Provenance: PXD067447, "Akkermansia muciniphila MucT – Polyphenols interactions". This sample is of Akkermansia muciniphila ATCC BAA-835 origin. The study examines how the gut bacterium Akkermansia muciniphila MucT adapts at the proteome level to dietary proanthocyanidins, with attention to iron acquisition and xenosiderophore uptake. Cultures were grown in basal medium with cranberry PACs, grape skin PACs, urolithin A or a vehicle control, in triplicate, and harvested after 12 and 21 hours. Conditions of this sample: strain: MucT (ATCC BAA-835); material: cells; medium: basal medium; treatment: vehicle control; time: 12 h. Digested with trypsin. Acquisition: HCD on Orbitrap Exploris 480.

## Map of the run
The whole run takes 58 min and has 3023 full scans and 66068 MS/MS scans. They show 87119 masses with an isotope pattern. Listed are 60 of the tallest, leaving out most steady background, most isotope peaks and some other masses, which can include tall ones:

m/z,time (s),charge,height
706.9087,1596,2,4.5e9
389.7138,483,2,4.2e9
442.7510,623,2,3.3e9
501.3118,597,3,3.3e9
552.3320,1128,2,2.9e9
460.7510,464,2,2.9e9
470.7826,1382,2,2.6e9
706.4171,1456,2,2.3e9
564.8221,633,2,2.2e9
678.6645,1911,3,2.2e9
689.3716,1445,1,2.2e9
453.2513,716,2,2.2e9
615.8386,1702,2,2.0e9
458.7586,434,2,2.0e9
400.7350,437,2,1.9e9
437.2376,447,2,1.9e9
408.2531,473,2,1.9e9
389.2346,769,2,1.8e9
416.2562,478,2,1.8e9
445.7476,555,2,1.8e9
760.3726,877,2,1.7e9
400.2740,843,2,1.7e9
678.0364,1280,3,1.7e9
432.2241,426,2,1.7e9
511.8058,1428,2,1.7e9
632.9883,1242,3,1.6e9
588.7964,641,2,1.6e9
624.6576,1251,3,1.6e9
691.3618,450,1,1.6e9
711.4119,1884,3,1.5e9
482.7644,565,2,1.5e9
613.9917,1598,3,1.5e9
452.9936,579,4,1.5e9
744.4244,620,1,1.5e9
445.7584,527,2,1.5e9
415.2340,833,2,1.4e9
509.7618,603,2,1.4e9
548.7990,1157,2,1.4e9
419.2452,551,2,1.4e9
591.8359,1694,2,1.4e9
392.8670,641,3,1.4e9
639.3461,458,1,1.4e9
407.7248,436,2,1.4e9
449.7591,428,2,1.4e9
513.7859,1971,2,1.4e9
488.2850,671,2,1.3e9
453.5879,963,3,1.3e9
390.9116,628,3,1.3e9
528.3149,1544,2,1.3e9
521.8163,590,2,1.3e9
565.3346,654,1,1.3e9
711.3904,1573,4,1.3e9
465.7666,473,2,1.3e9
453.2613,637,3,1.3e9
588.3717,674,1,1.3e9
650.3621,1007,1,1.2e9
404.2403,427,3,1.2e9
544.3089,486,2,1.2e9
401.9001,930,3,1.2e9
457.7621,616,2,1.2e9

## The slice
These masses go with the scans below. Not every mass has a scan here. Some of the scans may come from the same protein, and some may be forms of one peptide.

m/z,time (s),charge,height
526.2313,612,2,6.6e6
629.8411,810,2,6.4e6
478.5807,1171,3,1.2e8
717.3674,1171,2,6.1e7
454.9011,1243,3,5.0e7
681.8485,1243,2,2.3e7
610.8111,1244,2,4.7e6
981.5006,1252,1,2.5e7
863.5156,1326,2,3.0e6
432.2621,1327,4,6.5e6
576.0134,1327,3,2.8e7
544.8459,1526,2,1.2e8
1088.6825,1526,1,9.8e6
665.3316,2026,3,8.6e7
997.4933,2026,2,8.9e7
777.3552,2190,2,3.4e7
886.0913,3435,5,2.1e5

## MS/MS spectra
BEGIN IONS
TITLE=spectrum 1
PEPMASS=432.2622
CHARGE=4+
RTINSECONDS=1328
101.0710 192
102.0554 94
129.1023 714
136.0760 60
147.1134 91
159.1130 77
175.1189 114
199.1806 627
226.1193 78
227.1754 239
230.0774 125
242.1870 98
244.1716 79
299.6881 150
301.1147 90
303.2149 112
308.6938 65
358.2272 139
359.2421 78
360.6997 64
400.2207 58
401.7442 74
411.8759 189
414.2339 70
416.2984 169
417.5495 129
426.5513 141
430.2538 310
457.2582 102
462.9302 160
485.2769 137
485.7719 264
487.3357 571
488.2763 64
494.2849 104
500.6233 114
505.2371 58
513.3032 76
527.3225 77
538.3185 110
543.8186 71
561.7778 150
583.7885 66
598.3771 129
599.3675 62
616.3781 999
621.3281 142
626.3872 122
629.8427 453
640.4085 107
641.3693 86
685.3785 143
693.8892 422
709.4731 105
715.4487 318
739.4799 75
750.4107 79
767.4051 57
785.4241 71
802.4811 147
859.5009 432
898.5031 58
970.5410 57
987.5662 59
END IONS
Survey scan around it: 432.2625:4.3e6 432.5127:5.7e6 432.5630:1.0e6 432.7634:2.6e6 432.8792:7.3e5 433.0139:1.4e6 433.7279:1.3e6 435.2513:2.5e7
ID: ILLKGDVQGSVEAIRK - secure, 99%
Peak assignments:
147.1134 y1
303.2149 y2
416.2984 y3
487.3357 y4
244.1716 y4^2
616.3781 y5
308.6938 y5^2
715.4487 y6
358.2272 y6^2
802.4811 y7
401.7442 y7^2
859.5009 y8
430.2538 y8^2
987.5662 y9
494.2849 y9^2
543.8186 y10^2
629.8427 y12^2
693.8892 y13^2
462.9302 y13^3
500.6233 y14^3
538.3185 y15^3
227.1754 b2
640.4085 b6
739.4799 b7
129.1023 y1-18
299.6881 y5-18^2
970.5410 y9-17
485.2769 y9-18^2
485.7719 y9-17^2
621.3281 y12-17^2
685.3785 y13-17^2
199.1806 a2
242.1870 internal LK
400.2207 internal KGDV
414.2339 internal LKGD
101.0710 imm(Q)
102.0554 imm(E)

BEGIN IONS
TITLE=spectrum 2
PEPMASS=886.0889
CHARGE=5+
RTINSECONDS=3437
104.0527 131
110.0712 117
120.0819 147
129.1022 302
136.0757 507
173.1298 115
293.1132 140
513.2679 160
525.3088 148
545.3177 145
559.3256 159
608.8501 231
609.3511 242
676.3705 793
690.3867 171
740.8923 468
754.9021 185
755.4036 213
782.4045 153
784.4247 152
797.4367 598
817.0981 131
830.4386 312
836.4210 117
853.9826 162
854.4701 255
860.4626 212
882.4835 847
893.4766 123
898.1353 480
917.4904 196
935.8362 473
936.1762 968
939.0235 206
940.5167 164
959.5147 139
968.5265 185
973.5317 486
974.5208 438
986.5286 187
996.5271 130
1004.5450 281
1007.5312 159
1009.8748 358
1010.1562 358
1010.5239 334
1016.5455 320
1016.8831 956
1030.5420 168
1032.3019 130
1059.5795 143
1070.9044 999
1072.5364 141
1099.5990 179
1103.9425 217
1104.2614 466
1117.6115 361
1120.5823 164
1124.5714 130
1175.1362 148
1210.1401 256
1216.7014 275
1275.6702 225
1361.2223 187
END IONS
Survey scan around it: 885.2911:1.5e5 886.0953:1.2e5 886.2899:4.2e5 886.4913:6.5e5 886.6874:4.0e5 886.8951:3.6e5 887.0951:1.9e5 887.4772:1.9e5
ID: EGVQVKLYSIVYELIDQVRDAMLGLLEPETRETIIGHAK - probable, 90%
Peak assignments:
525.3088 y5
676.3705 y12^2
740.8923 y13^2
797.4367 y14^2
853.9826 y15^2
882.4835 y16^2
939.0235 y17^2
817.0981 y22^3
898.1353 y24^3
935.8362 y25^3
973.5317 y26^3
1016.5455 y27^3
1070.9044 y28^3
1103.9425 y29^3
513.2679 b5
1004.5450 b9
1117.6115 b10
559.3256 b10^2
1216.7014 b11
608.8501 b11^2
690.3867 b12^2
754.9021 b13^2
1210.1401 b21^2
1275.6702 b22^2
129.1022 y1-18
986.5286 b9-18
1099.5990 b10-18
1030.5420 b18-17^2
293.1132 internal YE
104.0527 imm(M)
110.0712 imm(H)
136.0757 imm(Y)
609.3511 b11^2+i
755.4036 b13^2+i
936.1762 y25^3+i
1016.8831 y27^3+i

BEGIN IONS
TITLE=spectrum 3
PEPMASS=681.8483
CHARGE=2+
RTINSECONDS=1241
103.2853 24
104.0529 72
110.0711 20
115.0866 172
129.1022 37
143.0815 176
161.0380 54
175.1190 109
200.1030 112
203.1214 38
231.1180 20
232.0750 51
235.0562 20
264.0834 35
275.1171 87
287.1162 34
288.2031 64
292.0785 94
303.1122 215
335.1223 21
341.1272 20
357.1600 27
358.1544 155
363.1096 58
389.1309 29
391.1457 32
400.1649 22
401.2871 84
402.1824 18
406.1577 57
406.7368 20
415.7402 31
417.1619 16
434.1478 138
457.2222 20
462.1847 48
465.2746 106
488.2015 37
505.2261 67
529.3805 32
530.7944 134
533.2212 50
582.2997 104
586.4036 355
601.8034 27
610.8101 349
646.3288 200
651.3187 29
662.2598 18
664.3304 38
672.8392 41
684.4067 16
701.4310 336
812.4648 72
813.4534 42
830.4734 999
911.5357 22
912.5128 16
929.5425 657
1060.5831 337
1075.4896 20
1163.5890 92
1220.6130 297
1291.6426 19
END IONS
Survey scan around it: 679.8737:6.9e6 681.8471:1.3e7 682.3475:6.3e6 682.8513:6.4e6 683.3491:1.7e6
ID: AAGCMVEDGKILR - secure, 99%
Peak assignments:
175.1190 y1
288.2031 y2
401.2871 y3
529.3805 y4
586.4036 y5
701.4310 y6
830.4734 y7
415.7402 y7^2
929.5425 y8
465.2746 y8^2
1060.5831 y9
530.7944 y9^2
1163.5890 y10
582.2997 y10^2
1220.6130 y11
610.8101 y11^2
1291.6426 y12
646.3288 y12^2
143.0815 b2
200.1030 b3
303.1122 b4
434.1478 b5
533.2212 b6
662.2598 b7
1075.4896 b11
684.4067 y6-17
812.4648 y7-18
813.4534 y7-17
406.7368 y7-18^2
911.5357 y8-18
912.5128 y8-17
601.8034 y11-18^2
115.0866 a2
275.1171 a4
406.1577 a5
505.2261 a6
672.8392 p-18^2
161.0380 internal GC
203.1214 internal MV-28
231.1180 internal MV
232.0750 internal AGC
235.0562 internal CM
292.0785 internal GCM
391.1457 internal GCMV
104.0529 imm(M)

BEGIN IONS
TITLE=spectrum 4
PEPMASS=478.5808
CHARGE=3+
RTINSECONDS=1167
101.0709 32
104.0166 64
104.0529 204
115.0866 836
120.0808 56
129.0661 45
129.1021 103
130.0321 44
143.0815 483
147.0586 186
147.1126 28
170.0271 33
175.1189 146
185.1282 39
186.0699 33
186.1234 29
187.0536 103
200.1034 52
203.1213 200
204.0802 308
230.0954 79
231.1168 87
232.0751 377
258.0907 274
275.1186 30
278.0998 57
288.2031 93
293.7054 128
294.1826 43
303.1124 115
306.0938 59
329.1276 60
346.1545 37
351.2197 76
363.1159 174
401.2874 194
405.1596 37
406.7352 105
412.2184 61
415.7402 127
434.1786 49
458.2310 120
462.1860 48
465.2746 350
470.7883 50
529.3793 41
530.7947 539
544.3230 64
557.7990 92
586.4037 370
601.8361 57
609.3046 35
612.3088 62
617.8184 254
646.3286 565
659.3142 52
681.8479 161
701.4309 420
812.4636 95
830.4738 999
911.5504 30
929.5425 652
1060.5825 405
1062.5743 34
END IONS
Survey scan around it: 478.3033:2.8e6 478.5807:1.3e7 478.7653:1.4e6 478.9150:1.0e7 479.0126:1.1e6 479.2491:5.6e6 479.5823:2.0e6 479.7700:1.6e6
Compared with scan 3, this peptide measures about 71.04 Da heavier. Shared peaks include scan 3's y5, y6, y7, y7^2, y8, y8^2, y9 and y9^2. Shifted by that mass, divided by the ion's charge: scan 3's y10^2 to 617.8184, y11^2 to 646.3286, y12^2 to 681.8479.
ID: AAGC[+71.0371]MVEDGKILR - probable, 90%
Peak assignments:
175.1189 y1
288.2031 y2
401.2874 y3
529.3793 y4
586.4037 y5
293.7054 y5^2
701.4309 y6
351.2197 y6^2
830.4738 y7
415.7402 y7^2
929.5425 y8
465.2746 y8^2
1060.5825 y9
530.7947 y9^2
617.8184 y10^2
646.3286 y11^2
681.8479 y12^2
143.0815 b2
200.1034 b3
812.4636 y7-18
406.7352 y7-18^2
609.3046 y10-17^2
115.0866 a2
101.0709 internal AG-28
129.0661 internal AG
186.1234 internal GK
203.1213 internal MV-28
204.0802 internal GC[+71.0371]-28
231.1168 internal MV
232.0751 internal GC[+71.0371]
278.0998 internal C[+71.0371]M-28
303.1124 internal AGC[+71.0371]
306.0938 internal C[+71.0371]M
363.1159 internal GC[+71.0371]M
405.1596 internal C[+71.0371]MV
462.1860 internal GC[+71.0371]MV
104.0529 imm(M)

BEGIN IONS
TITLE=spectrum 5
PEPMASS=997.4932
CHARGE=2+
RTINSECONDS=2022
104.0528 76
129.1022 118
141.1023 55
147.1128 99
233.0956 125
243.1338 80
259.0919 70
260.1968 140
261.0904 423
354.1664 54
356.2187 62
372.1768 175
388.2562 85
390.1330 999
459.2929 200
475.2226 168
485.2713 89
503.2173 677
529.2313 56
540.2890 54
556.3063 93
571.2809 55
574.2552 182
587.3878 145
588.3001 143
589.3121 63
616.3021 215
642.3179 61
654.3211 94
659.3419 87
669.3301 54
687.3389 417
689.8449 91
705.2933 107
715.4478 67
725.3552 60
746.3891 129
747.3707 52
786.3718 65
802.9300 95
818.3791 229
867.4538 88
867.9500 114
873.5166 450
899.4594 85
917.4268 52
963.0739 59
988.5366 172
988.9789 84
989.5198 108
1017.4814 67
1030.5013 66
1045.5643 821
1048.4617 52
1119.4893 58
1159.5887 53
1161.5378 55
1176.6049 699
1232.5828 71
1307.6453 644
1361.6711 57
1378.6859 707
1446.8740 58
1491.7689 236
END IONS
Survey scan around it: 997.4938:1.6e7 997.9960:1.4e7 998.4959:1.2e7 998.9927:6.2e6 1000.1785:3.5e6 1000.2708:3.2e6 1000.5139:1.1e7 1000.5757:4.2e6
ID: MEELLAMMGDGTQKAQLK - secure, 99%
Peak assignments:
147.1128 y1
260.1968 y2
388.2562 y3
459.2929 y4
587.3878 y5
715.4478 y6
873.5166 y8
988.5366 y9
1045.5643 y10
1176.6049 y11
1307.6453 y12
654.3211 y12^2
1378.6859 y13
689.8449 y13^2
1491.7689 y14
746.3891 y14^2
802.9300 y15^2
867.4538 y16^2
261.0904 b2
390.1330 b3
503.2173 b4
616.3021 b5
687.3389 b6
818.3791 b7
129.1022 y1-18
1159.5887 y11-17
669.3301 b6-18
233.0956 a2
475.2226 a4
659.3419 a6
988.9789 p-17^2
243.1338 internal EL
259.0919 internal EE
354.1664 internal EEL-18
356.2187 internal ELL
372.1768 internal EEL
104.0528 imm(M)
867.9500 y16^2+i

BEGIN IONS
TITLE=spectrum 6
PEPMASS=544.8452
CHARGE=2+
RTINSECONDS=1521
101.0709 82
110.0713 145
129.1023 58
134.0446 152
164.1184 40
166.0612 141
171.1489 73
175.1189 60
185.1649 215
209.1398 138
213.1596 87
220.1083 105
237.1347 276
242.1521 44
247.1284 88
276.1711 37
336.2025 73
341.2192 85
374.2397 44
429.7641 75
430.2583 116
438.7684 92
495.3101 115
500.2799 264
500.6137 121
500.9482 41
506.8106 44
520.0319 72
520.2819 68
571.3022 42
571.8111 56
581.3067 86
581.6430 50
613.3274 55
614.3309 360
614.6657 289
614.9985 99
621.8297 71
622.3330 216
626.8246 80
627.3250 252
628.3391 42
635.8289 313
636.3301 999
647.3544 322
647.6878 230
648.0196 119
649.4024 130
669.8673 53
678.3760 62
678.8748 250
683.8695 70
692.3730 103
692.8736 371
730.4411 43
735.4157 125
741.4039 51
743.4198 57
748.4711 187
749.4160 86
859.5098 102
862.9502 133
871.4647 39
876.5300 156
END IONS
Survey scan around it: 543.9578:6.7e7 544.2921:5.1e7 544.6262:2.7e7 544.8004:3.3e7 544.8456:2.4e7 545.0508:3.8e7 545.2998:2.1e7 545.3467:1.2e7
ID: VLQVFKLNK - secure, 99%
Peak assignments:
374.2397 y3
649.4024 y5
748.4711 y6
876.5300 y7
438.7684 y7^2
495.3101 y8^2
213.1596 b2
341.2192 b3
129.1023 y1-18
859.5098 y7-17
430.2583 y7-17^2
185.1649 a2
101.0709 imm(Q)

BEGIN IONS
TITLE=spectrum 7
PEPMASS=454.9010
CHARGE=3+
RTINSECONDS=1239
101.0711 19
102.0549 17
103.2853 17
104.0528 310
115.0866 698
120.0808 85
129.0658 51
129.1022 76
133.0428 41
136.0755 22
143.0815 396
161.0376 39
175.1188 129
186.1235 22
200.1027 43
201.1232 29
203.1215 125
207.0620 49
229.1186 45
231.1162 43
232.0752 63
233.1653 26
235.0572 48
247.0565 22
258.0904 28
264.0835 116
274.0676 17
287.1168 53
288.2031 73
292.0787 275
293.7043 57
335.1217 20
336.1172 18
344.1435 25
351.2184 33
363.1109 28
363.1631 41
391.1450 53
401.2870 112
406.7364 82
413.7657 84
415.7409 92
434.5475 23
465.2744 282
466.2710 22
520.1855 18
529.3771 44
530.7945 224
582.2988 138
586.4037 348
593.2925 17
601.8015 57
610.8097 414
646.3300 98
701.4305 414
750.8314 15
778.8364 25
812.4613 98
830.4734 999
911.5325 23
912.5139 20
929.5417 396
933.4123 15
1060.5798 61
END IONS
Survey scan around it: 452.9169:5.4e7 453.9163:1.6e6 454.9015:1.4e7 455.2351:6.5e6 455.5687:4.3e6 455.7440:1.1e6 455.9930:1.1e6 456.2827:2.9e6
Same neutral mass as scan 3, in a different charge state and at about the same time. Shared peaks include scan 3's y7^2, y8, y8^2, y9, y9^2, y10^2, y11^2 and y12^2.
ID: AAGCMVEDGKILR - secure, 99%
Peak assignments:
175.1188 y1
288.2031 y2
401.2870 y3
529.3771 y4
586.4037 y5
293.7043 y5^2
701.4305 y6
351.2184 y6^2
830.4734 y7
415.7409 y7^2
929.5417 y8
465.2744 y8^2
1060.5798 y9
530.7945 y9^2
582.2988 y10^2
610.8097 y11^2
646.3300 y12^2
143.0815 b2
200.1027 b3
812.4613 y7-18
406.7364 y7-18^2
911.5325 y8-18
912.5139 y8-17
601.8015 y11-18^2
115.0866 a2
101.0711 internal AG-28
129.0658 internal AG
133.0428 internal GC-28
161.0376 internal GC
186.1235 internal GK
201.1232 internal VE-28
203.1215 internal MV-28
207.0620 internal CM-28
229.1186 internal VE
231.1162 internal MV
232.0752 internal AGC
235.0572 internal CM
292.0787 internal GCM
344.1435 internal VED
391.1450 internal GCMV
102.0549 imm(E)
104.0528 imm(M)

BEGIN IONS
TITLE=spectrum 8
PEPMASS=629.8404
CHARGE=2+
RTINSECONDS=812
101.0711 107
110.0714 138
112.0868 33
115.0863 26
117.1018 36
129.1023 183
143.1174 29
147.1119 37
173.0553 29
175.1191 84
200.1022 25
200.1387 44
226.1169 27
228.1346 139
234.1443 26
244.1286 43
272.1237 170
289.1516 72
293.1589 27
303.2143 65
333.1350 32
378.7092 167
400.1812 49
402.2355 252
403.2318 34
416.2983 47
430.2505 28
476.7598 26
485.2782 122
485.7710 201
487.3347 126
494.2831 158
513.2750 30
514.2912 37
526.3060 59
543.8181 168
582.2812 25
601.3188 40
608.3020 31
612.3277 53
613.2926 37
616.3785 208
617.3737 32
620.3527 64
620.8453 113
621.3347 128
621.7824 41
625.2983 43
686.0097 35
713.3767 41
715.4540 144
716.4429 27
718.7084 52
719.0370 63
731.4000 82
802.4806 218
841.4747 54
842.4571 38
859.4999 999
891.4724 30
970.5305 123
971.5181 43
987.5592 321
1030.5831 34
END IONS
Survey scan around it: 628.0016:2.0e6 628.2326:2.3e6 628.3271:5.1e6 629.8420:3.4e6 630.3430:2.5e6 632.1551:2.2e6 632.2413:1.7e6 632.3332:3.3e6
Against scan 1, the neutral mass is about 467.35 Da lighter. Shared peaks include scan 1's y5, y6, y7, y8, y8^2, y9, y9^2 and y10^2. Moved by the same mass: scan 1's b6 to 173.0553 (b2 here), b7 to 272.1237 (b3 here).
ID: GDVQGSVEAIRK - secure, 99%
Peak assignments:
147.1119 y1
303.2143 y2
416.2983 y3
487.3347 y4
616.3785 y5
715.4540 y6
802.4806 y7
859.4999 y8
430.2505 y8^2
987.5592 y9
494.2831 y9^2
543.8181 y10^2
173.0553 b2
272.1237 b3
400.1812 b4
129.1023 y1-18
970.5305 y9-17
485.2782 y9-18^2
485.7710 y9-17^2
625.2983 b7-18
244.1286 a3
621.3347 p-17^2
200.1387 internal VQ-28
228.1346 internal VQ
101.0711 imm(Q)
112.0868 imm(R-17)

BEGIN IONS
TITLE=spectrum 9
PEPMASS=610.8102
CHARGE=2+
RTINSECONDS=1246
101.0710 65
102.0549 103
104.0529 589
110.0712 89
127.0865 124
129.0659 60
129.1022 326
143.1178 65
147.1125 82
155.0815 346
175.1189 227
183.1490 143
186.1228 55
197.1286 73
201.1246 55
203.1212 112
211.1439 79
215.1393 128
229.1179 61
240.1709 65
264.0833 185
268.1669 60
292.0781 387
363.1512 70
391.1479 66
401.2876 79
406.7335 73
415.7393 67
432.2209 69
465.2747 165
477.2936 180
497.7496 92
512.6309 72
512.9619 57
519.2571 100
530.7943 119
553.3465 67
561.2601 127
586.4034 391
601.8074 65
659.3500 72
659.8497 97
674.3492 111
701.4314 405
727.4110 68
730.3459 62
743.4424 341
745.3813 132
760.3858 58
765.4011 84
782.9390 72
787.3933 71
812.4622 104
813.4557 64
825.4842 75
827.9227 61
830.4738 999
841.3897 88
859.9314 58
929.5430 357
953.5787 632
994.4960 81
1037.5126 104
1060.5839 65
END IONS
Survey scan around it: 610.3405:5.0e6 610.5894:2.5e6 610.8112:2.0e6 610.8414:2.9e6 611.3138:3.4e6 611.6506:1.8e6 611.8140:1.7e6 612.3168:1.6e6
Relative to scan 7, this peptide measures about 142.08 Da lighter. The two peak together, so the shorter may have broken off the longer in the ion source. The peaks in common include scan 7's y5, y6, y7, y7^2, y8, y8^2, y9 and y9^2.
ID: GCMVEDGKILR - secure, 99%
Peak assignments:
175.1189 y1
401.2876 y3
586.4034 y5
701.4314 y6
830.4738 y7
415.7393 y7^2
929.5430 y8
465.2747 y8^2
1060.5839 y9
530.7943 y9^2
292.0781 b3
391.1479 b4
812.4622 y7-18
406.7335 y7-18^2
264.0833 a3
363.1512 a4
601.8074 p-18^2
186.1228 internal GK
201.1246 internal VE-28
229.1179 internal VE
102.0549 imm(E)
104.0529 imm(M)

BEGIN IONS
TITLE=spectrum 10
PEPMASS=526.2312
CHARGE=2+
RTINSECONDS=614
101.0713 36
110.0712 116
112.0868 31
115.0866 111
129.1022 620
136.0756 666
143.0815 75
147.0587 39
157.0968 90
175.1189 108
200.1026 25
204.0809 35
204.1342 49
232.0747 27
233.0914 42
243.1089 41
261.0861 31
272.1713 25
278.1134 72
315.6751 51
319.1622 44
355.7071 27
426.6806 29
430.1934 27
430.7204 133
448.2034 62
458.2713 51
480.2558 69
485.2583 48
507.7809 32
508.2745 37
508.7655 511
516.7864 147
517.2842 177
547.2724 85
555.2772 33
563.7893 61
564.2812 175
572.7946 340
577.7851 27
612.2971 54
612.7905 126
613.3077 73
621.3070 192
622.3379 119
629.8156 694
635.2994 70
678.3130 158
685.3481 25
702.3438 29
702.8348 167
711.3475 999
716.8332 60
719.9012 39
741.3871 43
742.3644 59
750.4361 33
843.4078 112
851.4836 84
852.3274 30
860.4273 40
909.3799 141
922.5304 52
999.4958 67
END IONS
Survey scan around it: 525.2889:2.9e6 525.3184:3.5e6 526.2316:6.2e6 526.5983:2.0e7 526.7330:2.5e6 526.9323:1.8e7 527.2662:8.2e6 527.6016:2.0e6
ID: AAGC[+71.0371]MVEDGK - uncertain, 40%; or anything else - uncertain, 60%
Peak assignments:
204.1342 y2
319.1622 y3
448.2034 y4
547.2724 y5
678.3130 y6
426.6806 y7^2
909.3799 y8
143.0815 b2
200.1026 b3
129.1022 y1-18
430.1934 y4-18
115.0866 a2

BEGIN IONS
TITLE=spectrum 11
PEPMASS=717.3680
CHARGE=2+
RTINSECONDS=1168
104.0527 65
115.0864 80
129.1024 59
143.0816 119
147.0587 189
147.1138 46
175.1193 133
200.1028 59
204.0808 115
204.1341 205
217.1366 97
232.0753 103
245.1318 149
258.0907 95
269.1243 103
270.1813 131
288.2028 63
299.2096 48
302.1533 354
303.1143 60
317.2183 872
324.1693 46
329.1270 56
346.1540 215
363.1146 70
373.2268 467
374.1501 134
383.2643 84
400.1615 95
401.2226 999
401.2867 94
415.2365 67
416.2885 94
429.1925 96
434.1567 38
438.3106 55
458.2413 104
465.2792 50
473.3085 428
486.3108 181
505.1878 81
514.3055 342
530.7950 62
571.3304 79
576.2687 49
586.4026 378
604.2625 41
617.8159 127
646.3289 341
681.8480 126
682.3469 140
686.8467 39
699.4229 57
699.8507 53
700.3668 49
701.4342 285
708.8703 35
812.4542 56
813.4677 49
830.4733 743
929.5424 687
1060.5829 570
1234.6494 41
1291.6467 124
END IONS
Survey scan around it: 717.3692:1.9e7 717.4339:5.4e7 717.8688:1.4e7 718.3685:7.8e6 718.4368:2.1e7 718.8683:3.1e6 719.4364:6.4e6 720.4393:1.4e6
Same neutral mass as scan 4, at another charge and at about the same time. Shared peaks include scan 4's y7, y8, y8^2, y9, y9^2, y10^2, y11^2 and y12^2.
ID: AAGC[+71.0371]MVEDGKILR - probable, 90%
Peak assignments:
175.1193 y1
288.2028 y2
401.2867 y3
586.4026 y5
701.4342 y6
830.4733 y7
929.5424 y8
465.2792 y8^2
1060.5829 y9
530.7950 y9^2
617.8159 y10^2
1291.6467 y11
646.3289 y11^2
681.8480 y12^2
143.0816 b2
200.1028 b3
374.1501 b4
505.1878 b5
604.2625 b6
812.4542 y7-18
115.0864 a2
346.1540 a4
204.0808 internal GC[+71.0371]-28
232.0753 internal GC[+71.0371]
299.2096 internal GKI
303.1143 internal AGC[+71.0371]
363.1146 internal GC[+71.0371]M
104.0527 imm(M)
682.3469 y12^2+i

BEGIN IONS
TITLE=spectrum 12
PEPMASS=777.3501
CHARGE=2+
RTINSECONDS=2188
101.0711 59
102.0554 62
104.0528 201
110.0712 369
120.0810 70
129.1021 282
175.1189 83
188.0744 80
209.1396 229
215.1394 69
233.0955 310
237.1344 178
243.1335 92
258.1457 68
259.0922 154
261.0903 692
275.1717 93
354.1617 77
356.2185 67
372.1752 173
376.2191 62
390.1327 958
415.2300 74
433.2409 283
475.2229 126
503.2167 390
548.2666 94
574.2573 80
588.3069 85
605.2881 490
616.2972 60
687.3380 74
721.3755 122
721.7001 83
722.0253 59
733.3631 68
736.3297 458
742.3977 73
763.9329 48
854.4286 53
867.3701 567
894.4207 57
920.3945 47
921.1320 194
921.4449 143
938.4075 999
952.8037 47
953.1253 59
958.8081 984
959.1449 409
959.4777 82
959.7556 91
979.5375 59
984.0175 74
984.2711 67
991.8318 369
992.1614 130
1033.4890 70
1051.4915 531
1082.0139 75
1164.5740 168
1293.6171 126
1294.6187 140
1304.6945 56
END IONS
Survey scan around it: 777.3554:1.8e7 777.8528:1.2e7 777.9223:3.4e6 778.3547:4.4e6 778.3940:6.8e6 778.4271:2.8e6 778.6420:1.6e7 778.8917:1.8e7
Compared with scan 5, the neutral mass is about 440.29 Da lighter. Shared peaks include that scan's b2, b3, b4, b5 and b6. Shifted by that mass: that scan's y8 to 433.2409 (y4 here), y10 to 605.2881 (y6 here), y11 to 736.3297 (y7 here), y12 to 867.3701 (y8 here), y13 to 938.4075 (y9 here).
ID: MEELLAMMGDGTQK - probable, 90%
Peak assignments:
275.1717 y2
376.2191 y3
433.2409 y4
548.2666 y5
605.2881 y6
736.3297 y7
867.3701 y8
938.4075 y9
1051.4915 y10
1164.5740 y11
1293.6171 y12
261.0903 b2
390.1327 b3
503.2167 b4
616.2972 b5
687.3380 b6
129.1021 y1-18
258.1457 y2-17
415.2300 y4-18
920.3945 y9-18
1033.4890 y10-18
233.0955 a2
475.2229 a4
588.3069 a5
215.1394 internal EL-28
243.1335 internal EL
259.0922 internal EE
356.2185 internal ELL
372.1752 internal EEL
101.0711 imm(Q)
102.0554 imm(E)
104.0528 imm(M)
1294.6187 y12+i

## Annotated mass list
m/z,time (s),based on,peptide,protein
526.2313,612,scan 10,AAGC[+71.0371]MVEDGK (only a guess),"infB, if the peptide is right"
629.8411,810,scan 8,GDVQGSVEAIRK,infB
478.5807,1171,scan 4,AAGC[+71.0371]MVEDGKILR,infB
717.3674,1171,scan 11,AAGC[+71.0371]MVEDGKILR,infB
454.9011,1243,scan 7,AAGCMVEDGKILR,infB
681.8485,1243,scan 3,AAGCMVEDGKILR,infB
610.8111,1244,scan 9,GCMVEDGKILR,infB
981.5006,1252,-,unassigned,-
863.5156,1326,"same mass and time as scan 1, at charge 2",ILLKGDVQGSVEAIRK,infB
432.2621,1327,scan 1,ILLKGDVQGSVEAIRK,infB
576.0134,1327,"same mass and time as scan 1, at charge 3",ILLKGDVQGSVEAIRK,infB
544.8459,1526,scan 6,VLQVFKLNK,infB
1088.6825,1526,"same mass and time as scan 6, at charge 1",VLQVFKLNK,infB
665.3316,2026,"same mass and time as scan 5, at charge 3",MEELLAMMGDGTQKAQLK,infB
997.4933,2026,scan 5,MEELLAMMGDGTQKAQLK,infB
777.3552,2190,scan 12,MEELLAMMGDGTQK,infB
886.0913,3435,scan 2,EGVQVKLYSIVYELIDQVRDAMLGLLEPETRETIIGHAK,infB

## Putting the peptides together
- Scans 1, 2, 3, 4, 5, 6, 7, 8, 9, 11 and 12: 8 peptides of Translation initiation factor IF-2 (infB, B2UQQ3). These scans cover residues 468-501, 556-603 and 606-618 of its 683 residues. Scan 10 may belong here too.